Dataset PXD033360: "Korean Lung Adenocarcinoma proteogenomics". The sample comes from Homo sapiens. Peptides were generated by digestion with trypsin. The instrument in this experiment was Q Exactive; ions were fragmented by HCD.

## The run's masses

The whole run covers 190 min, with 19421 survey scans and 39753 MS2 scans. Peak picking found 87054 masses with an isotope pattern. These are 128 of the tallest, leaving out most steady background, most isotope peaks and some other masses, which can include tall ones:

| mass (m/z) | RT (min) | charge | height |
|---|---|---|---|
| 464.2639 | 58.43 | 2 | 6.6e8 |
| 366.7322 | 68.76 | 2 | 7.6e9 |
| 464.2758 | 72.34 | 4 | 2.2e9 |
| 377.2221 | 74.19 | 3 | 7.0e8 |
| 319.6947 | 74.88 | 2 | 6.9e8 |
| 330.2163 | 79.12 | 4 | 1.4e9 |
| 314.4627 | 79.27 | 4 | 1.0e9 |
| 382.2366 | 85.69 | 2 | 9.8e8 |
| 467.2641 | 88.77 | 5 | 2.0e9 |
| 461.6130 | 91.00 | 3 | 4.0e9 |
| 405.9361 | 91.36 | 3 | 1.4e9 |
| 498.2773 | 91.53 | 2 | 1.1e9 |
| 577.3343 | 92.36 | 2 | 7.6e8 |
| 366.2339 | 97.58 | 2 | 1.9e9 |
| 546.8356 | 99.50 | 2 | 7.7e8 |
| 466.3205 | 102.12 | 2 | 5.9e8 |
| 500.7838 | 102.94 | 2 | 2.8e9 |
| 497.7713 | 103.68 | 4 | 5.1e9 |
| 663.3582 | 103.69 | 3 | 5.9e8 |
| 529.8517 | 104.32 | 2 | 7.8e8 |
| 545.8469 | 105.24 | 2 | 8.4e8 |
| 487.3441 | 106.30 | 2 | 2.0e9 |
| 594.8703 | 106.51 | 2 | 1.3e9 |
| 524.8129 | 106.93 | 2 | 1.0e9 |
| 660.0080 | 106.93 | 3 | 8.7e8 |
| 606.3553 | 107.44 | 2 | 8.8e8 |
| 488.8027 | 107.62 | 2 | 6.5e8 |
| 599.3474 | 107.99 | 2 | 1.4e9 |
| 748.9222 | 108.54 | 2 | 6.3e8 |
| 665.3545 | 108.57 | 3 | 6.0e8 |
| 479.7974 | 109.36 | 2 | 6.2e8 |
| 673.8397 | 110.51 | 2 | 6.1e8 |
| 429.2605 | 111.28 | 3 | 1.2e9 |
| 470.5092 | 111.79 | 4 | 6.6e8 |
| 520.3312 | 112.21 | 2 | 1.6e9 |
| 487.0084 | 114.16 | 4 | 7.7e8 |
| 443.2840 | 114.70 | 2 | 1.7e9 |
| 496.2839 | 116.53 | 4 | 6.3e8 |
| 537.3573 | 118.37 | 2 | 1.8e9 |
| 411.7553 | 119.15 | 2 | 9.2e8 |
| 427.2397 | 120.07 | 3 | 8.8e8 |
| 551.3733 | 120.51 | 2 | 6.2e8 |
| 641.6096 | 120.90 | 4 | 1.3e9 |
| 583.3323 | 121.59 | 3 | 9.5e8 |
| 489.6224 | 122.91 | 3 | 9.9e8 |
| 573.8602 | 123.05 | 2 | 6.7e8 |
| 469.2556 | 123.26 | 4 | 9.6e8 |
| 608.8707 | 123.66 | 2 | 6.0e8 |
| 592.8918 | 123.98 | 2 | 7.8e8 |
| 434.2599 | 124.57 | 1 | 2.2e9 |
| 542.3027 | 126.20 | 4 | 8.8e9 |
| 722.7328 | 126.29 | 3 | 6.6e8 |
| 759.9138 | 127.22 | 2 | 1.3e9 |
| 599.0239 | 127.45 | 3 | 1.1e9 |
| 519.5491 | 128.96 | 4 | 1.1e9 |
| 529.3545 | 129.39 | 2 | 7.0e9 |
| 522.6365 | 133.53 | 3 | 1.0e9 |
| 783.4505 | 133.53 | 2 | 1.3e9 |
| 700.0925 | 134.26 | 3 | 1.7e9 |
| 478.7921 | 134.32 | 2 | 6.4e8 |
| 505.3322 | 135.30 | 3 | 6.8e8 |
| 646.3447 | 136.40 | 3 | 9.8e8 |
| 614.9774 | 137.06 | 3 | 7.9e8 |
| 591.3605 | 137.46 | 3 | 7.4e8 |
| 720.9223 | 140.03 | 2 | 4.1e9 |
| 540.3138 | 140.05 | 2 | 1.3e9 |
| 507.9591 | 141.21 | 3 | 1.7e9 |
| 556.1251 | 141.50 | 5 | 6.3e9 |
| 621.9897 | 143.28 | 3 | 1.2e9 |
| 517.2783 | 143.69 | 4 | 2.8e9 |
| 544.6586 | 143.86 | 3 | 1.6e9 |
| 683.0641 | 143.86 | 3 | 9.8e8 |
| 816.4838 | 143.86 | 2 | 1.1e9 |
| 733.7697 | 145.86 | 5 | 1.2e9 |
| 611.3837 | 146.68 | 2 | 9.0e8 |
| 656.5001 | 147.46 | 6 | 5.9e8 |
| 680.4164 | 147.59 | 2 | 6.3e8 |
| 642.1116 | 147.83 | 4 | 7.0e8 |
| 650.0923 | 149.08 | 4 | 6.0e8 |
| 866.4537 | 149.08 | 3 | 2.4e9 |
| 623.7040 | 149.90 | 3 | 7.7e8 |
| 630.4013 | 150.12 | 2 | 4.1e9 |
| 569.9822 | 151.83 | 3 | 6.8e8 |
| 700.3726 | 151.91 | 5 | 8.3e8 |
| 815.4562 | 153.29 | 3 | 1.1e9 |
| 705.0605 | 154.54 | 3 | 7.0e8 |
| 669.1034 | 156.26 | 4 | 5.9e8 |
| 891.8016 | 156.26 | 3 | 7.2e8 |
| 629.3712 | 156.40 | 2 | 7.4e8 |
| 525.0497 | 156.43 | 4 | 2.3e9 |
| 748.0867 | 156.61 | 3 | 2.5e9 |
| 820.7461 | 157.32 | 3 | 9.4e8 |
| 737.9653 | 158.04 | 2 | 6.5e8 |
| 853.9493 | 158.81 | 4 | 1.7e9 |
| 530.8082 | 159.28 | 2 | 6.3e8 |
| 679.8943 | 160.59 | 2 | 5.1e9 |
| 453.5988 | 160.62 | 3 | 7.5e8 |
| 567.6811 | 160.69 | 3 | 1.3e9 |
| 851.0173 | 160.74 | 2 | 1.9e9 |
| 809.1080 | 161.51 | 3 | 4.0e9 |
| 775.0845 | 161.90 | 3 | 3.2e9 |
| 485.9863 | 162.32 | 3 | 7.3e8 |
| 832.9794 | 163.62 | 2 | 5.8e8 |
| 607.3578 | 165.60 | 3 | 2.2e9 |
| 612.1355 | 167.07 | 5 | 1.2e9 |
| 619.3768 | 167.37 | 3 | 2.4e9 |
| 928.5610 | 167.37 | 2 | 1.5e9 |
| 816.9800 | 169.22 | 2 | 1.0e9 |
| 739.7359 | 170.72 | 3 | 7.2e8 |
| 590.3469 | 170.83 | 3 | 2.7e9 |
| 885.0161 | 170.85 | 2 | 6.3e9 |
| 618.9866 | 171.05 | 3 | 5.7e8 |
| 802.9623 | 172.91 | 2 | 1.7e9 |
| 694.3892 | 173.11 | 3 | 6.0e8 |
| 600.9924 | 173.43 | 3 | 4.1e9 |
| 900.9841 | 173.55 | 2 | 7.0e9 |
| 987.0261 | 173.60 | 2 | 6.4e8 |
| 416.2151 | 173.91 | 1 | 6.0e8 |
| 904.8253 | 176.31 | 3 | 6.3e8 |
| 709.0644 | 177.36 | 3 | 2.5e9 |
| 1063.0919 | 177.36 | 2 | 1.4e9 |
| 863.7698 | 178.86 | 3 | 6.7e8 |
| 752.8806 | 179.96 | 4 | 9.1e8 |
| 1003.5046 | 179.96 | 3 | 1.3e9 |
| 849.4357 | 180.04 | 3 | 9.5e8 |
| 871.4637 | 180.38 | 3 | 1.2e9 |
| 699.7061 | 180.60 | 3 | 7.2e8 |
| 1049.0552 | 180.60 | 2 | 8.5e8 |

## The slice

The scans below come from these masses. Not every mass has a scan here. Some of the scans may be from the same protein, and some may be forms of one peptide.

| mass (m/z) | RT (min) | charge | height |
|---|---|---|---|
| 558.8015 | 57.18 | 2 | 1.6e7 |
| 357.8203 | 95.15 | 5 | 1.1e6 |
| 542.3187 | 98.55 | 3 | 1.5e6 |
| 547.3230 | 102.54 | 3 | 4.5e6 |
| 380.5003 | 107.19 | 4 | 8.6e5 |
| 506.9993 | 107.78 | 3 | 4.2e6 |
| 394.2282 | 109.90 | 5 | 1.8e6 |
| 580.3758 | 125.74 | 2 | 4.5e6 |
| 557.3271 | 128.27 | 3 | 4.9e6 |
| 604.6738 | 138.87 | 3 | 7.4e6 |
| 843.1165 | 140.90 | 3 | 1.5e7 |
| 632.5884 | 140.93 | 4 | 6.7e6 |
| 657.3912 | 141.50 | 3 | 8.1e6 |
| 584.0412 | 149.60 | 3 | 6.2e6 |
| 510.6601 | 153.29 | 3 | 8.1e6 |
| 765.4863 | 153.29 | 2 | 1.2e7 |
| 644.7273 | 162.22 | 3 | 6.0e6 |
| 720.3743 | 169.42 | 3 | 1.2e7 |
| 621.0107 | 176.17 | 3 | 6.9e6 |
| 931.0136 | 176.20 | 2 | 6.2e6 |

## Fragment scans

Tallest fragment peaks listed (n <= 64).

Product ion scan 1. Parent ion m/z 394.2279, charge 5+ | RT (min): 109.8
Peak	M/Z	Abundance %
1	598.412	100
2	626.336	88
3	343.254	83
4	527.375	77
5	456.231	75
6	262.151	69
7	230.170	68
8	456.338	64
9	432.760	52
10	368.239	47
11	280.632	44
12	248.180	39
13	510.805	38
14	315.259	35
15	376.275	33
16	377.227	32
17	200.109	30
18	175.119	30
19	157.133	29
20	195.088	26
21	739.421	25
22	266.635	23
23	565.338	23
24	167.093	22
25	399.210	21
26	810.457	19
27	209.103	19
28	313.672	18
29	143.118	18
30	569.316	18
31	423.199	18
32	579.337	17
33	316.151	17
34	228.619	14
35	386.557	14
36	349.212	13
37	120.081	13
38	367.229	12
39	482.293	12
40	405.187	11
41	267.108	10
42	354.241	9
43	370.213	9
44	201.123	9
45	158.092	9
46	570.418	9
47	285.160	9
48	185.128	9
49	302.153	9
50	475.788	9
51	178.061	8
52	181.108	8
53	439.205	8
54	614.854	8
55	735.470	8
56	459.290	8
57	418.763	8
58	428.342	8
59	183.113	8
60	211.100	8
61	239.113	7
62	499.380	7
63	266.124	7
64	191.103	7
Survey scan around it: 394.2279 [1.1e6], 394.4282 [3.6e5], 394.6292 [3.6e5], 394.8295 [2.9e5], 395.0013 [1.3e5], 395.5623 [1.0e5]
Sequence: [+229.1629]-IIAAHEVGHALGLGHSR (confident, 99%)
Protein: Matrix metalloproteinase-19 (MMP19, Q99542)
Assignments: {"175.12": "y1 +R", "262.15": "y2 +S", "399.21": "y3 +H", "200.11": "y3^2+", "456.23": "y4 +G", "228.62": "y4^2+", "569.32": "y5 +L", "285.16": "y5^2+", "626.34": "y6 +G", "313.67": "y6^2+", "739.42": "y7 +L", "370.21": "y7^2+", "810.46": "y8 +A", "343.25": "b1 +[+229.1629]-I", "456.34": "b2 +I", "527.38": "b3 +A", "598.41": "b4 +A", "735.47": "b5 +H", "368.24": "b5^2+", "432.76": "b6^2+ +E", "482.29": "b7^2+ +V", "510.81": "b8^2+ +G", "579.34": "b9^2+ +H", "386.56": "b9^3+", "614.85": "b10^2+ +A", "158.09": "y1-NH3", "191.10": "y3-H2O^2+", "439.21": "y4-NH3", "315.26": "a1", "428.34": "a2", "499.38": "a3", "570.42": "a4", "157.13": "internal IA-CO", "167.09": "internal GH-CO", "181.11": "internal AH-CO", "185.13": "internal IA", "195.09": "internal GH", "209.10": "internal AH", "239.11": "internal HE-CO", "266.12": "internal GHA", "267.11": "internal HE", "423.20": "internal HEVG", "230.17": "intact tag"}

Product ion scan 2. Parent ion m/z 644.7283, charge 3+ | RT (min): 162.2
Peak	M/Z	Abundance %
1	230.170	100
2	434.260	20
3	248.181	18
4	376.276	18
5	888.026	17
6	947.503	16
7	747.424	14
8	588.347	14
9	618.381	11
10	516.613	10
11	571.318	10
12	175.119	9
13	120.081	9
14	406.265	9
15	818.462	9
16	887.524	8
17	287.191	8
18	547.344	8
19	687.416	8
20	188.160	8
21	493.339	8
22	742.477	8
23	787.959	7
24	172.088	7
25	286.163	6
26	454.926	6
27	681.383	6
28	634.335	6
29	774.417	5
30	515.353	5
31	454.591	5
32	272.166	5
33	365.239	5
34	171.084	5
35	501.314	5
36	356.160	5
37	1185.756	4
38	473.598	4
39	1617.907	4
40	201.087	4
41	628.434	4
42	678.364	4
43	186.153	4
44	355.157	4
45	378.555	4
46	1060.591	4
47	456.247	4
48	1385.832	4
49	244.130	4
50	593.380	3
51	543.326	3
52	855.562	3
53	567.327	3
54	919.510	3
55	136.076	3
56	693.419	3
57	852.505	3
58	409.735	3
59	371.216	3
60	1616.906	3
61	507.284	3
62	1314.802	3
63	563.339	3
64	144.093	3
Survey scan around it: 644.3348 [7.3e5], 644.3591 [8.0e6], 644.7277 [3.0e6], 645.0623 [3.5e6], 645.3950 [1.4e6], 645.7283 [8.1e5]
Sequence: [+229.1629]-GFLAEAELLNLRK[+229.1629] (confident, 99%)
Protein: Transketolase (TKT, P29401)
Assignments: {"376.28": "y1 +K[+229.1629]", "493.34": "y6^2+", "1185.76": "y8 +AE", "593.38": "y8^2+", "1314.80": "y9 +E", "1385.83": "y10 +A", "693.42": "y10^2+", "287.19": "b1 +[+229.1629]-G", "434.26": "b2 +F", "547.34": "b3 +L", "618.38": "b4 +A", "747.42": "b5 +E", "818.46": "b6 +A", "947.50": "b7 +E", "1060.59": "b8 +L", "515.35": "y2-NH3", "628.43": "y3-NH3", "742.48": "y4-NH3", "855.56": "y5-NH3", "406.27": "a2", "919.51": "a7", "120.08": "F immonium", "230.17": "intact tag"}

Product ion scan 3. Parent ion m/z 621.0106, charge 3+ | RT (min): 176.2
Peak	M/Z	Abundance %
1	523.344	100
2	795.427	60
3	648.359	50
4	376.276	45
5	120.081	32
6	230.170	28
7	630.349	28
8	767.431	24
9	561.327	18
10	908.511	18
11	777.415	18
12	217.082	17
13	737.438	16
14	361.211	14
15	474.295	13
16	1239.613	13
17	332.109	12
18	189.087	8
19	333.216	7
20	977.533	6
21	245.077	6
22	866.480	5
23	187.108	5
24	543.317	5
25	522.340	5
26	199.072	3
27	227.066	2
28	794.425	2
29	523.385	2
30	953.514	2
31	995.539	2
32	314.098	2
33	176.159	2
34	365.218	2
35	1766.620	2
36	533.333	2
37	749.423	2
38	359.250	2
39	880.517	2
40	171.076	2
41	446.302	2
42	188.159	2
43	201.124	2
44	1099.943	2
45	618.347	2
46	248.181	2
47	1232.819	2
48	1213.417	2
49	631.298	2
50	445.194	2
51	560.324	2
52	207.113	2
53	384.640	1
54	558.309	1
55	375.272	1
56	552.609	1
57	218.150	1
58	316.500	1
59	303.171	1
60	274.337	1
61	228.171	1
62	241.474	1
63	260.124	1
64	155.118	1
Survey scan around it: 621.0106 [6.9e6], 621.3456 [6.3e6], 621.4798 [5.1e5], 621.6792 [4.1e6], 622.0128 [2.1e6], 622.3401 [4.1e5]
Sequence: [+229.1629]-MLSSFLSEDVFK[+229.1629] (confident, 99%)
Protein: Aminopeptidase N (ANPEP, P15144)
Assignments: {"376.28": "y1 +K[+229.1629]", "523.34": "y2 +F", "737.44": "y4 +DV", "866.48": "y5 +E", "953.51": "y6 +S", "361.21": "b1 +[+229.1629]-M", "474.30": "b2 +L", "561.33": "b3 +S", "648.36": "b4 +S", "795.43": "b5 +F", "908.51": "b6 +L", "995.54": "b7 +S", "1239.61": "b9 +ED", "359.25": "y1-NH3", "543.32": "b3-H2O", "630.35": "b4-H2O", "777.42": "b5-H2O", "977.53": "b7-H2O", "333.22": "a1", "446.30": "a2", "533.33": "a3", "767.43": "a5", "880.52": "a6", "189.09": "internal SE-CO", "199.07": "internal SE-H2O", "201.12": "internal LS", "217.08": "internal SE", "227.07": "internal ED-H2O", "245.08": "internal ED", "314.10": "internal SED-H2O", "332.11": "internal SED", "445.19": "internal LSED", "120.08": "F immonium", "230.17": "intact tag"}

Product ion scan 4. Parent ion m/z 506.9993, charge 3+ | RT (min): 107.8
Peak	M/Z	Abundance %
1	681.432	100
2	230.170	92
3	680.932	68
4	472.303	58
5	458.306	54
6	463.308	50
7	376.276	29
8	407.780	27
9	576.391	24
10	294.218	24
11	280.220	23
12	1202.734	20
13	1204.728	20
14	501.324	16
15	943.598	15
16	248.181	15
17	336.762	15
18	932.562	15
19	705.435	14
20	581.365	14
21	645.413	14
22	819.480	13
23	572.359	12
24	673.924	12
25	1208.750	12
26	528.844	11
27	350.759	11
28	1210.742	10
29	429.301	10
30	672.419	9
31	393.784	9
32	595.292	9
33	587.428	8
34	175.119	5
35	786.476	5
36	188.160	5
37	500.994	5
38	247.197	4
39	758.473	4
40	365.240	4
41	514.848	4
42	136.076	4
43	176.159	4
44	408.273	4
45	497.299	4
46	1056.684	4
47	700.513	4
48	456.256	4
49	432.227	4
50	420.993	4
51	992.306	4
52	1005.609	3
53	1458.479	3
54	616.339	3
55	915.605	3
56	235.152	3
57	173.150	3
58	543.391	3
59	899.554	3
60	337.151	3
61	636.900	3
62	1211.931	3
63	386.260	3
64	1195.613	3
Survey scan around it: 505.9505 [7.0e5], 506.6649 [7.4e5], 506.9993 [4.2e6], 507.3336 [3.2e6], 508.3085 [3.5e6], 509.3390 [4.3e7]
Sequence: [+229.1629]-K[+229.1629]LNEISK[+229.1629] (probable, 90%); [+229.1629]-K[+229.1629]LNELSK[+229.1629] (unlikely, 5%)
Leucine and isoleucine cannot be told apart here.
Protein: Galectin-3 (LGALS3, P17931) (or a close relative)
Assignments (top candidate): {"376.28": "y1 +K[+229.1629]", "463.31": "y2 +S", "576.39": "y3 +I", "705.44": "y4 +E", "819.48": "y5 +N", "932.56": "y6 +L", "587.43": "b1 +[+229.1629]-K[+229.1629]", "294.22": "b1^2+", "700.51": "b2 +L", "350.76": "b2^2+", "407.78": "b3^2+ +N", "943.60": "b4 +E", "472.30": "b4^2+", "1056.68": "b5 +I", "528.84": "b5^2+", "572.36": "b6^2+ +S", "915.61": "a4", "500.99": "precursor-H2O^3+", "501.32": "precursor-NH3^3+", "230.17": "intact tag"}

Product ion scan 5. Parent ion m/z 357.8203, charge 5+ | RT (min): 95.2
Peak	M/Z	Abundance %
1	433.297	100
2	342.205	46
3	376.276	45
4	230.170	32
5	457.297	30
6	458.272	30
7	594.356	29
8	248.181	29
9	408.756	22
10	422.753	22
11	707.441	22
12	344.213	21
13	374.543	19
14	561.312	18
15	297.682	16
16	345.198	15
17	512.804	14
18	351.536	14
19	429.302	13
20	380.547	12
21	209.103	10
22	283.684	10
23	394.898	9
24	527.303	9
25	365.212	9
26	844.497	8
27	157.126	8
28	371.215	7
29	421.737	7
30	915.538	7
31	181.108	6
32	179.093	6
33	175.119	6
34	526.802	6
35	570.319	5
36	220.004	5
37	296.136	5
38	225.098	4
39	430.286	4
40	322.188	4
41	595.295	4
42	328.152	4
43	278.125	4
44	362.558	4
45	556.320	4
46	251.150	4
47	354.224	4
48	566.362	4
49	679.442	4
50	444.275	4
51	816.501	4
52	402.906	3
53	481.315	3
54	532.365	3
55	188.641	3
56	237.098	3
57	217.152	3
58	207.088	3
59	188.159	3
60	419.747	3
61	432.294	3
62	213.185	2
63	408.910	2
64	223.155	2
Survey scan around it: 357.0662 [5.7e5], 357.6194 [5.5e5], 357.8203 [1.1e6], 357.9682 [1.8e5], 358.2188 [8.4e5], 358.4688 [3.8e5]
Sequence: [+229.1629]-NIHLHAHSLVGK[+229.1629] picked at isotope +1 (confident, 99%)
Protein: Nuclear factor NF-kappa-B p105 subunit (NFKB1, P19838)
Assignments: {"376.28": "y1 +K[+229.1629]", "188.64": "y1^2+", "433.30": "y2 +G", "217.15": "y2^2+", "532.37": "y3 +V", "344.21": "b1 +[+229.1629]-N", "457.30": "b2 +I", "594.36": "b3 +H", "297.68": "b3^2+", "707.44": "b4 +L", "354.22": "b4^2+", "844.50": "b5 +H", "422.75": "b5^2+", "915.54": "b6 +A", "458.27": "b6^2+", "526.80": "b7^2+ +H", "351.54": "b7^3+", "570.32": "b8^2+ +S", "380.55": "b8^3+", "561.31": "b8-H2O^2+", "429.30": "a2", "566.36": "a3", "679.44": "a4", "816.50": "a5", "181.11": "internal HA-CO", "207.09": "internal HS-H2O", "209.10": "internal HA", "223.16": "internal IH-CO", "225.10": "internal HS", "251.15": "internal IH", "278.13": "internal AHS-H2O", "296.14": "internal AHS", "322.19": "internal LHA", "230.17": "intact tag", "527.30": "b7^2+ isotope"}

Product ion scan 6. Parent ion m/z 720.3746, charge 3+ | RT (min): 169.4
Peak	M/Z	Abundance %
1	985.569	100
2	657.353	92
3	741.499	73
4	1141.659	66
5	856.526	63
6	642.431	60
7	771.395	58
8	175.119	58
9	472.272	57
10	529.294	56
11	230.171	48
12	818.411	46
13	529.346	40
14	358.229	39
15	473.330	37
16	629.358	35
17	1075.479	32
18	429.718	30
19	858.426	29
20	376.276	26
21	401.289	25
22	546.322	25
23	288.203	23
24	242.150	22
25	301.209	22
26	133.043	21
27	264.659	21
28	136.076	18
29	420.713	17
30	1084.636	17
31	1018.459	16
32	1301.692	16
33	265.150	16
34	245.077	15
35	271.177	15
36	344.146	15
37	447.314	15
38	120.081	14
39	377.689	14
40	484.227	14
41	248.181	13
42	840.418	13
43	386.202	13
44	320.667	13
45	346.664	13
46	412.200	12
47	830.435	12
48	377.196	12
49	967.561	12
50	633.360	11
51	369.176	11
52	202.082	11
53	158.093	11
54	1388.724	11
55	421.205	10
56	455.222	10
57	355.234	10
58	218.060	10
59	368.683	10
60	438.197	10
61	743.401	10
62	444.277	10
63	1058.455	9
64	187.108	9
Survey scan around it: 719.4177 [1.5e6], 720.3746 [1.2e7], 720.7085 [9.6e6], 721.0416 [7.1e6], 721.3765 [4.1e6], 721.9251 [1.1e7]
Sequence: [+229.1629]-AGNGQNSC[+57.0215]GVEDVLQLLR (confident, 99%)
Protein: E3 ubiquitin-protein ligase HECTD1 (HECTD1, Q9ULT8)
Assignments: {"175.12": "y1 +R", "288.20": "y2 +L", "401.29": "y3 +L", "529.35": "y4 +Q", "642.43": "y5 +L", "741.50": "y6 +V", "856.53": "y7 +D", "985.57": "y8 +E", "1084.64": "y9 +V", "1141.66": "y10 +G", "1301.69": "y11 +C[+57.0215]", "1388.72": "y12 +S", "301.21": "b1 +[+229.1629]-A", "358.23": "b2 +G", "472.27": "b3 +N", "529.29": "b4 +G", "657.35": "b5 +Q", "771.40": "b6 +N", "858.43": "b7 +S", "1018.46": "b8 +C[+57.0215]", "1075.48": "b9 +G", "158.09": "y1-NH3", "271.18": "y2-NH3", "967.56": "y8-H2O", "840.42": "b7-H2O", "1058.46": "b9-NH3", "444.28": "a3", "629.36": "a5", "743.40": "a6", "830.44": "a7", "202.08": "internal NS", "218.06": "internal C[+57.0215]G", "242.15": "internal LQ", "245.08": "internal ED", "344.15": "internal VED", "355.23": "internal LQL", "133.04": "C(cam) immonium", "230.17": "intact tag"}

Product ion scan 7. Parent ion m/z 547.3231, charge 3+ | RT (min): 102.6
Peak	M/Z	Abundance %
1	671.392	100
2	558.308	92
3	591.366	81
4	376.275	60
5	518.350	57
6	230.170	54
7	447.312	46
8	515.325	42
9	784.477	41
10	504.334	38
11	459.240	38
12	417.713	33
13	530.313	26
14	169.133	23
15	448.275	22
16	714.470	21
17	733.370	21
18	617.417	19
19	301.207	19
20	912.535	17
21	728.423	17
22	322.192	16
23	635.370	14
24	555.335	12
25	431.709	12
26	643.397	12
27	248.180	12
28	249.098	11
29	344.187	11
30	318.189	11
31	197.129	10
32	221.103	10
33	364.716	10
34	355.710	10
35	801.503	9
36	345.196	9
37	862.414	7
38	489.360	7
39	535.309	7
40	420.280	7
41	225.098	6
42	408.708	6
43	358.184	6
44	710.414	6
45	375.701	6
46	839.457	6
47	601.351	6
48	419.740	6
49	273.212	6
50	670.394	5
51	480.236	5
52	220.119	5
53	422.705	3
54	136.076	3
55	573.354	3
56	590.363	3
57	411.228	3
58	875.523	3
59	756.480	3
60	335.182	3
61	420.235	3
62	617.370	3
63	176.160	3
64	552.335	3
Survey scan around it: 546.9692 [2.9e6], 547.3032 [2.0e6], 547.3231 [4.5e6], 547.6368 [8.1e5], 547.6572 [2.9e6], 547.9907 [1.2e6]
Sequence: [+229.1629]-DNVLIQHSGAK[+229.1629] (confident, 99%)
Protein: Rho guanine nucleotide exchange factor 10-like protein (ARHGEF10L, Q9HCE6)
Assignments: {"376.28": "y1 +K[+229.1629]", "447.31": "y2 +A", "504.33": "y3 +G", "591.37": "y4 +S", "728.42": "y5 +H", "364.72": "y5^2+", "345.20": "b1 +[+229.1629]-D", "459.24": "b2 +N", "558.31": "b3 +V", "671.39": "b4 +L", "784.48": "b5 +I", "912.54": "b6 +Q", "573.35": "y4-H2O", "710.41": "y5-H2O", "355.71": "y5-H2O^2+", "839.46": "y6-NH3", "419.74": "y6-H2O^2+", "420.24": "y6-NH3^2+", "530.31": "a3", "643.40": "a4", "756.48": "a5", "225.10": "internal HS", "230.17": "intact tag"}

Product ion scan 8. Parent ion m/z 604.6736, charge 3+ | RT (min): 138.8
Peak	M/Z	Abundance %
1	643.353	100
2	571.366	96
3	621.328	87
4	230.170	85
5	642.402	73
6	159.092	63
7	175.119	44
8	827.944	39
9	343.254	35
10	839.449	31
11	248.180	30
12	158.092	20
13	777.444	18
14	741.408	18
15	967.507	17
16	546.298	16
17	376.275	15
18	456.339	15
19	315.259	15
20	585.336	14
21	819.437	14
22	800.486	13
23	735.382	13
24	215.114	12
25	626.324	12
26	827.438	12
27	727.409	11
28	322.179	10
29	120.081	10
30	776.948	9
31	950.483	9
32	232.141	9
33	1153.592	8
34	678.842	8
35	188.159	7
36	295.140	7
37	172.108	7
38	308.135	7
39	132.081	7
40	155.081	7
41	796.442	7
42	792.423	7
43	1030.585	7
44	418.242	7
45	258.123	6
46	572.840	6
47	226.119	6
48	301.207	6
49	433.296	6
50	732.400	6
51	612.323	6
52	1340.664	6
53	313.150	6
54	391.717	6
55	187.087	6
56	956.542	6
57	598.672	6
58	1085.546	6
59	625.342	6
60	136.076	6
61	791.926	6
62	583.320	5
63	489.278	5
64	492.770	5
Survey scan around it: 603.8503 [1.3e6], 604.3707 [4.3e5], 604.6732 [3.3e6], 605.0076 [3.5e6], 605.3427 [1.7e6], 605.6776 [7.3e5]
Sequence: [+229.1629]-LLDAWQGRPGASVGR (confident, 99%)
Protein: Myeloid differentiation primary response protein MyD88 (MYD88, Q99836)
Assignments: {"175.12": "y1 +R", "232.14": "y2 +G", "418.24": "y4 +SV", "489.28": "y5 +A", "546.30": "y6 +G", "643.35": "y7 +P", "322.18": "y7^2+", "492.77": "y10^2+ +QGR", "621.33": "y12^2+ +AW", "678.84": "y13^2+ +D", "735.38": "y14^2+ +L", "343.25": "b1 +[+229.1629]-L", "456.34": "b2 +L", "571.37": "b3 +D", "642.40": "b4 +A", "956.54": "b6 +WQ", "585.34": "b8^2+ +GR", "741.41": "b12^2+", "158.09": "y1-NH3", "215.11": "y2-NH3", "625.34": "y7-H2O", "626.32": "y7-NH3", "391.72": "y8-NH3^2+", "839.45": "y9-NH3", "967.51": "y10-NH3", "1153.59": "y11-NH3", "612.32": "y12-H2O^2+", "732.40": "b12-H2O^2+", "315.26": "a1", "598.67": "precursor-H2O^3+", "155.08": "internal PG", "226.12": "internal PGA", "258.12": "internal AW", "313.15": "internal PGAS", "159.09": "W immonium", "230.17": "intact tag"}

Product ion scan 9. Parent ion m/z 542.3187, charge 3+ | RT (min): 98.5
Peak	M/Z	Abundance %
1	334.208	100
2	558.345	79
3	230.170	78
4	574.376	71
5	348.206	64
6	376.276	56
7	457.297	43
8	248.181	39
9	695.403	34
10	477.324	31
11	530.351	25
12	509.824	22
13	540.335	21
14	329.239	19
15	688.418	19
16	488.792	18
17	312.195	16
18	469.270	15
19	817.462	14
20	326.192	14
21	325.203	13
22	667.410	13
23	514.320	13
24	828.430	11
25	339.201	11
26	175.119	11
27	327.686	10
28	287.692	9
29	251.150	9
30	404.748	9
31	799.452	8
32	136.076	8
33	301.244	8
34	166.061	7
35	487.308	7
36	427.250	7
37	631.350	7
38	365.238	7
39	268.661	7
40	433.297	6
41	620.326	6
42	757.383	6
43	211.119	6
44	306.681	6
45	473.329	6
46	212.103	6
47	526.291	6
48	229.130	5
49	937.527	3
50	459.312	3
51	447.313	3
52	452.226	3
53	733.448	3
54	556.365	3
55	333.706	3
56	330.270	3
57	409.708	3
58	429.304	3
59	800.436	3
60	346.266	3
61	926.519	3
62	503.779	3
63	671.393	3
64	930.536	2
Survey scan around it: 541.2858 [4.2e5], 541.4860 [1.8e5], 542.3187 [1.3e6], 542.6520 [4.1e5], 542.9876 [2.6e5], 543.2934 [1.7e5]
Sequence: [+229.1629]-VQTHLENPTK[+229.1629] (confident, 99%)
Protein: Microphthalmia-associated transcription factor (MITF, O75030)
Assignments: {"376.28": "y1 +K[+229.1629]", "477.32": "y2 +T", "574.38": "y3 +P", "287.69": "y3^2+", "688.42": "y4 +N", "817.46": "y5 +E", "329.24": "b1 +[+229.1629]-V", "457.30": "b2 +Q", "558.35": "b3 +T", "695.40": "b4 +H", "348.21": "b4^2+", "404.75": "b5^2+ +L", "937.53": "b6 +E", "469.27": "b6^2+", "526.29": "b7^2+ +N", "459.31": "y2-H2O", "556.37": "y3-H2O", "671.39": "y4-NH3", "799.45": "y5-H2O", "800.44": "y5-NH3", "540.34": "b3-H2O", "339.20": "b4-H2O^2+", "301.24": "a1", "429.30": "a2", "530.35": "a3", "667.41": "a4", "212.10": "internal NP", "251.15": "internal HL", "230.17": "intact tag"}

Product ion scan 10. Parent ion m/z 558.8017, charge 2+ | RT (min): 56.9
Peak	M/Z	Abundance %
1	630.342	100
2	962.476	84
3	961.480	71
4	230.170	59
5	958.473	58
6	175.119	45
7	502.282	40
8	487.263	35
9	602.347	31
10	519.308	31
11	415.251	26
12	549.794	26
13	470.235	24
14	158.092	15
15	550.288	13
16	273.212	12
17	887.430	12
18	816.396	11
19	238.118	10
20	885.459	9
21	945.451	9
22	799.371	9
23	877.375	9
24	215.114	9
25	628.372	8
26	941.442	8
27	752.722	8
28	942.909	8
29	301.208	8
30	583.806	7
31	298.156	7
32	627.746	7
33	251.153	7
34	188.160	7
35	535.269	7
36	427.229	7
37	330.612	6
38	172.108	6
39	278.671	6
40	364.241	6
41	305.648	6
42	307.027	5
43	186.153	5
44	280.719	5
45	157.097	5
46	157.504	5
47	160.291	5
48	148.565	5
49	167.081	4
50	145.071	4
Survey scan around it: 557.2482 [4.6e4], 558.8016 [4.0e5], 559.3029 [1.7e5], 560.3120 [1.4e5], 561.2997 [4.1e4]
Sequence: [+229.1629]-ANSQPSAGR (likely, 80%)
Protein: Replication protein A 32 kDa subunit (RPA2, P15927), if the peptide is right
Assignments: {"175.12": "y1 +R", "487.26": "y5", "816.40": "y8 +NSQ", "301.21": "b1 +[+229.1629]-A", "415.25": "b2 +N", "502.28": "b3 +S", "630.34": "b4 +Q", "885.46": "b7 +PSA", "158.09": "y1-NH3", "215.11": "y2-NH3", "470.24": "y5-NH3", "799.37": "y8-NH3", "273.21": "a1", "602.35": "a4", "549.79": "precursor-H2O^2+", "550.29": "precursor-NH3^2+", "230.17": "intact tag"}

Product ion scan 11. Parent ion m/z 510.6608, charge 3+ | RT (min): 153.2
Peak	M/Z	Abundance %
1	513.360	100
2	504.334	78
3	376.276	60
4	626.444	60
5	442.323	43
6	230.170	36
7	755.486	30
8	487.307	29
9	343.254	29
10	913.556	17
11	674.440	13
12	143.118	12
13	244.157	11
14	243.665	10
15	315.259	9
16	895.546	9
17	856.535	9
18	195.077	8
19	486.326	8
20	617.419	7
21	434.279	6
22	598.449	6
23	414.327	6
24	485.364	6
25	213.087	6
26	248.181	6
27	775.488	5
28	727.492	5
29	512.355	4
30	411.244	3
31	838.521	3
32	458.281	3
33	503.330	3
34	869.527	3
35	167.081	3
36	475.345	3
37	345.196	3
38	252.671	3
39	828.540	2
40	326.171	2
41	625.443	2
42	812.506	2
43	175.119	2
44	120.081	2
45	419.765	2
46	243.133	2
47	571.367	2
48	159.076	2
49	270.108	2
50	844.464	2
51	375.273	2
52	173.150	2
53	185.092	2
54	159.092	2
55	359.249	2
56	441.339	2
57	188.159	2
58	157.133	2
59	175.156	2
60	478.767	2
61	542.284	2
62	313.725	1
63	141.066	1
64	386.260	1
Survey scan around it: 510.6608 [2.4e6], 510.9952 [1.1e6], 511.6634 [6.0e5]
Sequence: [+229.1629]-LVALETGIQK[+229.1629] (confident, 99%)
Protein: Pleckstrin homology-like domain family B member 1 (PHLDB1, Q86UU1)
Assignments: {"376.28": "y1 +K[+229.1629]", "504.33": "y2 +Q", "252.67": "y2^2+", "617.42": "y3 +I", "674.44": "y4 +G", "775.49": "y5 +T", "343.25": "b1 +[+229.1629]-L", "442.32": "b2 +V", "513.36": "b3 +A", "626.44": "b4 +L", "755.49": "b5 +E", "856.54": "b6 +T", "913.56": "b7 +G", "359.25": "y1-NH3", "486.33": "y2-H2O", "487.31": "y2-NH3", "244.16": "y2-NH3^2+", "838.52": "b6-H2O", "895.55": "b7-H2O", "315.26": "a1", "414.33": "a2", "485.36": "a3", "598.45": "a4", "727.49": "a5", "828.54": "a6", "141.07": "internal TG-H2O", "159.08": "internal TG", "243.13": "internal LE", "230.17": "intact tag"}

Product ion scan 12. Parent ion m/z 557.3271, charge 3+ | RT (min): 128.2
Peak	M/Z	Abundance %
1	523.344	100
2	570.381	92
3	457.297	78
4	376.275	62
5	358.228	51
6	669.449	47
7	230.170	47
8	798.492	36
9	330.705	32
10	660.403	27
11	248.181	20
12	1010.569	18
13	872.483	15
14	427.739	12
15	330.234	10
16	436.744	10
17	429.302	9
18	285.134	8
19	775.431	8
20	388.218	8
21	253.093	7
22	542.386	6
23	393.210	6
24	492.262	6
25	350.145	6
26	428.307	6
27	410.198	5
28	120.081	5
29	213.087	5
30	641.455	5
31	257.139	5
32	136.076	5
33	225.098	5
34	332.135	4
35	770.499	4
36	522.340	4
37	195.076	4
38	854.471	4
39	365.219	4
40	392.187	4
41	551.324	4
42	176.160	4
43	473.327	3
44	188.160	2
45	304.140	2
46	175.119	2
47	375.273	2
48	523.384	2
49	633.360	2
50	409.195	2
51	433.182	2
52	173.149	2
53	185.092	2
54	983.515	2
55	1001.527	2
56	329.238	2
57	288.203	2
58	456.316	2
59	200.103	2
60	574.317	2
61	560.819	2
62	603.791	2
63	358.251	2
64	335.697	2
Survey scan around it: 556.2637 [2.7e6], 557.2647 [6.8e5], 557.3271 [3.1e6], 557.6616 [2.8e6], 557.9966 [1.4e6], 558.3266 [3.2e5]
Sequence: [+229.1629]-QVLVEPDHFK[+229.1629] (confident, 99%)
Protein: Galectin-3 (LGALS3, P17931)
Assignments: {"376.28": "y1 +K[+229.1629]", "523.34": "y2 +F", "660.40": "y3 +H", "330.71": "y3^2+", "775.43": "y4 +D", "388.22": "y4^2+", "872.48": "y5 +P", "436.74": "y5^2+", "1001.53": "y6 +E", "358.23": "b1 +[+229.1629]-Q", "457.30": "b2 +V", "570.38": "b3 +L", "669.45": "b4 +V", "798.49": "b5 +E", "1010.57": "b7 +PD", "574.32": "b8^2+ +H", "854.47": "y5-H2O", "427.74": "y5-H2O^2+", "983.52": "y6-H2O", "492.26": "y6-H2O^2+", "330.23": "a1", "429.30": "a2", "542.39": "a3", "641.46": "a4", "770.50": "a5", "551.32": "precursor-H2O^3+", "185.09": "internal PD-CO", "213.09": "internal PD", "225.10": "internal DH-CO", "253.09": "internal DH", "257.14": "internal HF-CO", "285.13": "internal HF", "350.15": "internal PDH", "120.08": "F immonium", "230.17": "intact tag"}

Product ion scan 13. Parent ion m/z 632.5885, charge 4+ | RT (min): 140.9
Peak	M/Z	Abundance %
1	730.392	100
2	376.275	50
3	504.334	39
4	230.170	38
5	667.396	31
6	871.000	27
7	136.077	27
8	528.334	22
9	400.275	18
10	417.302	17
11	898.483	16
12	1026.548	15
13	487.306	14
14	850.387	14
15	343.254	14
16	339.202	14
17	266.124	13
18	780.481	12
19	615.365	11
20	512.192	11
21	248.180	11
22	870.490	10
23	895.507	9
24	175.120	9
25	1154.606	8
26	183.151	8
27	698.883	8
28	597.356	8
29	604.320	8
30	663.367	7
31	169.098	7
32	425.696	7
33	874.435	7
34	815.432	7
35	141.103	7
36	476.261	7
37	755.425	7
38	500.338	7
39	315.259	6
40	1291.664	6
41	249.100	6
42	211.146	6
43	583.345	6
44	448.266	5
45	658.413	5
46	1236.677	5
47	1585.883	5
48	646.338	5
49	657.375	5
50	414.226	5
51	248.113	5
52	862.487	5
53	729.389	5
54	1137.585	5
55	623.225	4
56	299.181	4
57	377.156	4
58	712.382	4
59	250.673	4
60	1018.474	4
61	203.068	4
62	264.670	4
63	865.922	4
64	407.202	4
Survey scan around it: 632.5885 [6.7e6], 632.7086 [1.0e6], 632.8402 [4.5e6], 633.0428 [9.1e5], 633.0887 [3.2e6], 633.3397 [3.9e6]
Sequence: [+229.1629]-LGQSDPAPLQHQMDIYQK[+229.1629] (confident, 99%)
Protein: Transketolase (TKT, P29401)
Assignments: {"376.28": "y1 +K[+229.1629]", "504.33": "y2 +Q", "667.40": "y3 +Y", "780.48": "y4 +I", "895.51": "y5 +D", "1026.55": "y6 +M", "1154.61": "y7 +Q", "1291.66": "y8 +H", "646.34": "y8^2+", "815.43": "y11^2+ +PLQ", "343.25": "b1 +[+229.1629]-L", "400.28": "b2 +G", "528.33": "b3 +Q", "615.37": "b4 +S", "730.39": "b5 +D", "898.48": "b7 +PA", "1236.68": "b10 +PLQ", "874.44": "b14^2+", "487.31": "y2-NH3", "1137.59": "y7-NH3", "597.36": "b4-H2O", "712.38": "b5-H2O", "865.92": "b14-NH3^2+", "315.26": "a1", "500.34": "a3", "870.49": "a7", "141.10": "internal PA-CO", "169.10": "internal PA", "183.15": "internal PL-CO", "203.07": "internal SD", "211.15": "internal PL", "266.12": "internal QH", "339.20": "internal PLQ", "476.26": "internal PLQH", "512.19": "internal HQMD", "604.32": "internal PLQHQ", "136.08": "Y immonium", "230.17": "intact tag"}

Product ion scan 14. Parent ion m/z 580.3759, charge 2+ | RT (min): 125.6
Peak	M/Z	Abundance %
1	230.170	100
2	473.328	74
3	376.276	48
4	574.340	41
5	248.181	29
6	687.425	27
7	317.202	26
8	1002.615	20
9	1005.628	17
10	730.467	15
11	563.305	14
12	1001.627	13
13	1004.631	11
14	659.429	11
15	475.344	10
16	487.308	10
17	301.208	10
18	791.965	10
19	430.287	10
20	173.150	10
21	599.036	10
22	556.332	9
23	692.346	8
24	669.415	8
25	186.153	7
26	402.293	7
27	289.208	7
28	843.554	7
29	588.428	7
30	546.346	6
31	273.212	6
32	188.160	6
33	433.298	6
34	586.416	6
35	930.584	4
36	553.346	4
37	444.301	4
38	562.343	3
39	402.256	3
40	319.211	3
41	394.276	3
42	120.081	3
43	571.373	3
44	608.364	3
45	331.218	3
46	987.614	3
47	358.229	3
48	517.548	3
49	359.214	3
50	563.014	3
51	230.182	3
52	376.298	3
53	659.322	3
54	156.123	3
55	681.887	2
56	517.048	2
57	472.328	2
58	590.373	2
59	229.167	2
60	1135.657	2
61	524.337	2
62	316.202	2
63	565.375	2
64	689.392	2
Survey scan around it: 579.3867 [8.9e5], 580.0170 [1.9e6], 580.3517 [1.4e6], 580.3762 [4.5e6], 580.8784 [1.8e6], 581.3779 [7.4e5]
Sequence: [+229.1629]-SLGSLPK[+229.1629] (confident, 99%)
Protein: Elongin-A (ELOA, Q14241)
Assignments: {"376.28": "y1 +K[+229.1629]", "473.33": "y2 +P", "586.42": "y3 +L", "730.47": "y5 +GS", "843.55": "y6 +L", "317.20": "b1 +[+229.1629]-S", "430.29": "b2 +L", "487.31": "b3 +G", "574.34": "b4 +S", "687.43": "b5 +L", "556.33": "b4-H2O", "669.42": "b5-H2O", "289.21": "a1", "402.29": "a2", "546.35": "a4", "659.43": "a5", "571.37": "precursor-H2O^2+", "230.17": "intact tag"}

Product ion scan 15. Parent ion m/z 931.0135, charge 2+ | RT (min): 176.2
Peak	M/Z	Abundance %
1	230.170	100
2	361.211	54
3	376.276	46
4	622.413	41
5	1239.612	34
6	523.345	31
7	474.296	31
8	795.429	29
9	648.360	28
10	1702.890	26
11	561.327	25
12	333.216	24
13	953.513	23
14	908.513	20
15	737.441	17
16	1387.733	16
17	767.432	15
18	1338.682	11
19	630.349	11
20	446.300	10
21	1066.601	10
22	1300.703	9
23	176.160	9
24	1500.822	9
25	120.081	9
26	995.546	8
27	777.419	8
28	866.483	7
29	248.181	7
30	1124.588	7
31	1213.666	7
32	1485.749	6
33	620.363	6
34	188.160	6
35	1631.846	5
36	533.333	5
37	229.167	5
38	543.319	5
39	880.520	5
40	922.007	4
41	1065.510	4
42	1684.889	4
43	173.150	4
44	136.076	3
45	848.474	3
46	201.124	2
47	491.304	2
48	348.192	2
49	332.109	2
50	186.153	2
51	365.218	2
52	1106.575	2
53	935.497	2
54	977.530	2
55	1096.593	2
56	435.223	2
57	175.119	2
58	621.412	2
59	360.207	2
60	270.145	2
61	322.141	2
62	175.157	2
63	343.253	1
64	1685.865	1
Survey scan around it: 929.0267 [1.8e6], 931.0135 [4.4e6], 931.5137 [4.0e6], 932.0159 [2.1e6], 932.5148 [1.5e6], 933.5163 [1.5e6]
The same neutral mass as scan 3, at another charge and at about the same time. Recurring here: scan 3's b6, b7, b9, y1, y2, y4, y5 and y6.
Sequence: [+229.1629]-MLSSFLSEDVFK[+229.1629] (confident, 99%)
Protein: Aminopeptidase N (ANPEP, P15144)
Assignments: {"376.28": "y1 +K[+229.1629]", "523.35": "y2 +F", "622.41": "y3 +V", "737.44": "y4 +D", "866.48": "y5 +E", "953.51": "y6 +S", "1066.60": "y7 +L", "1213.67": "y8 +F", "1300.70": "y9 +S", "1387.73": "y10 +S", "1500.82": "y11 +L", "361.21": "b1 +[+229.1629]-M", "474.30": "b2 +L", "561.33": "b3 +S", "648.36": "b4 +S", "795.43": "b5 +F", "908.51": "b6 +L", "995.55": "b7 +S", "1124.59": "b8 +E", "1239.61": "b9 +D", "1338.68": "b10 +V", "1485.75": "b11 +F", "848.47": "y5-H2O", "935.50": "y6-H2O", "543.32": "b3-H2O", "630.35": "b4-H2O", "777.42": "b5-H2O", "977.53": "b7-H2O", "1106.58": "b8-H2O", "333.22": "a1", "446.30": "a2", "533.33": "a3", "620.36": "a4", "767.43": "a5", "880.52": "a6", "1096.59": "a8", "922.01": "precursor-H2O^2+", "201.12": "internal LS", "322.14": "internal SSF", "332.11": "internal SED", "348.19": "internal SFL", "435.22": "internal LSSF", "120.08": "F immonium", "230.17": "intact tag"}

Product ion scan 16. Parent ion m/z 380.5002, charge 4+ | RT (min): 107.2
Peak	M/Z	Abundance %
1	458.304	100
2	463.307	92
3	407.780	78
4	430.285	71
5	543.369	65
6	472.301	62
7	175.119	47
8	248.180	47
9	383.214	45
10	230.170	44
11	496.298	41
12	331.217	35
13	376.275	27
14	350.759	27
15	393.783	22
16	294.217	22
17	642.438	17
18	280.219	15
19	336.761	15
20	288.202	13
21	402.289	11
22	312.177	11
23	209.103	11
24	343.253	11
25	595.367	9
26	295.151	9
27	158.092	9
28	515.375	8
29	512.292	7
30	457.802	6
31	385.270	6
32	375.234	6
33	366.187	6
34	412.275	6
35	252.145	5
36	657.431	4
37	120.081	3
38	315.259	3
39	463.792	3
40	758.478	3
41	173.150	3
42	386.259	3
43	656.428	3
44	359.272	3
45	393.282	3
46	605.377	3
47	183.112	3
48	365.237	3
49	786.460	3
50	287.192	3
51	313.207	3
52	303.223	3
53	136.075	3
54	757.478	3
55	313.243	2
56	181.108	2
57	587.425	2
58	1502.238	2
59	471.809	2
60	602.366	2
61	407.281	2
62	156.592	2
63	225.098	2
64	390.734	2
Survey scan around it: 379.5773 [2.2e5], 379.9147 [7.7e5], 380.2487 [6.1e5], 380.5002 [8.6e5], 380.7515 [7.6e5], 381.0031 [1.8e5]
The same neutral mass as scan 4, at another charge. Shared peaks include that scan's b1, b1^2+, b2^2+, b3^2+, b4^2+, y1 and y2.
Sequence: [+229.1629]-K[+229.1629]LNEISK[+229.1629] (probable, 90%); [+229.1629]-K[+229.1629]LNELSK[+229.1629] (unlikely, 5%)
Leucine and isoleucine cannot be told apart here.
Protein: Galectin-3 (LGALS3, P17931) (or a close relative)
Assignments (top candidate): {"376.28": "y1 +K[+229.1629]", "463.31": "y2 +S", "587.43": "b1 +[+229.1629]-K[+229.1629]", "294.22": "b1^2+", "350.76": "b2^2+ +L", "407.78": "b3^2+ +N", "472.30": "b4^2+ +E", "463.79": "b4-NH3^2+", "230.17": "intact tag"}
Likely co-fragmented peptide: [+229.1629]-TVLVIAHR, charge 3, m/z 379.92; its peaks: y1 175.12, y2 312.18, y3 383.21, b2 430.29, y4 496.30, b3 543.37, y5 595.37, b4 642.44

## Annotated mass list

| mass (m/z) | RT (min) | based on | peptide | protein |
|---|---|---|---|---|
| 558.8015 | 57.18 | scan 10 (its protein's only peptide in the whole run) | [+229.1629]-ANSQPSAGR (uncertain) | RPA2, if the peptide is right (rests on one peptide) |
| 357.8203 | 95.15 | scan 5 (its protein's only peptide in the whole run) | [+229.1629]-NIHLHAHSLVGK[+229.1629] picked at isotope +1 | NFKB1 (rests on one peptide) |
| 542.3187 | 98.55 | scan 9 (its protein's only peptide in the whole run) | [+229.1629]-VQTHLENPTK[+229.1629] | MITF (rests on one peptide) |
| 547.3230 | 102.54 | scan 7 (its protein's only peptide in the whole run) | [+229.1629]-DNVLIQHSGAK[+229.1629] | ARHGEF10L (rests on one peptide) |
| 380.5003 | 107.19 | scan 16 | [+229.1629]-K[+229.1629]LNEISK[+229.1629] | LGALS3 (or a close relative) |
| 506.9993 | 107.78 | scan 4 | [+229.1629]-K[+229.1629]LNEISK[+229.1629] | LGALS3 (or a close relative) |
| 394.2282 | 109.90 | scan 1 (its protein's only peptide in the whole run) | [+229.1629]-IIAAHEVGHALGLGHSR | MMP19 (rests on one peptide) |
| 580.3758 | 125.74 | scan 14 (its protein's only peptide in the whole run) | [+229.1629]-SLGSLPK[+229.1629] | ELOA (rests on one peptide) |
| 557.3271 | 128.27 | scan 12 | [+229.1629]-QVLVEPDHFK[+229.1629] | LGALS3 |
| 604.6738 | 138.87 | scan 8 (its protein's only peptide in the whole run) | [+229.1629]-LLDAWQGRPGASVGR | MYD88 (rests on one peptide) |
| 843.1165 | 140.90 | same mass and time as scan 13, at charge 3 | [+229.1629]-LGQSDPAPLQHQMDIYQK[+229.1629] | TKT |
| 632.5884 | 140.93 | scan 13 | [+229.1629]-LGQSDPAPLQHQMDIYQK[+229.1629] | TKT |
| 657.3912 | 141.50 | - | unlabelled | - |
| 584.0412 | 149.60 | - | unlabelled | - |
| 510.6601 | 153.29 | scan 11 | [+229.1629]-LVALETGIQK[+229.1629] | PHLDB1 |
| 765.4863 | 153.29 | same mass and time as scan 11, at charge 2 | [+229.1629]-LVALETGIQK[+229.1629] | PHLDB1 |
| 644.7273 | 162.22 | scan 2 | [+229.1629]-GFLAEAELLNLRK[+229.1629] | TKT |
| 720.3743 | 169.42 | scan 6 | [+229.1629]-AGNGQNSC[+57.0215]GVEDVLQLLR | HECTD1 |
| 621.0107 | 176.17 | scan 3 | [+229.1629]-MLSSFLSEDVFK[+229.1629] | ANPEP |
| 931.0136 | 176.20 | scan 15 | [+229.1629]-MLSSFLSEDVFK[+229.1629] | ANPEP |

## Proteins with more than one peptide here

- Scans 2 and 13: 2 peptides of Transketolase (TKT, P29401). These scans cover residues 90-102 and 187-204 of its 623 residues.
- Scans 4, 12 and 16: 2 peptides of Galectin-3 (LGALS3, P17931). These scans cover residues 201-210 and 227-233 of its 250 residues. 1 of the peptides could also come from a close relative.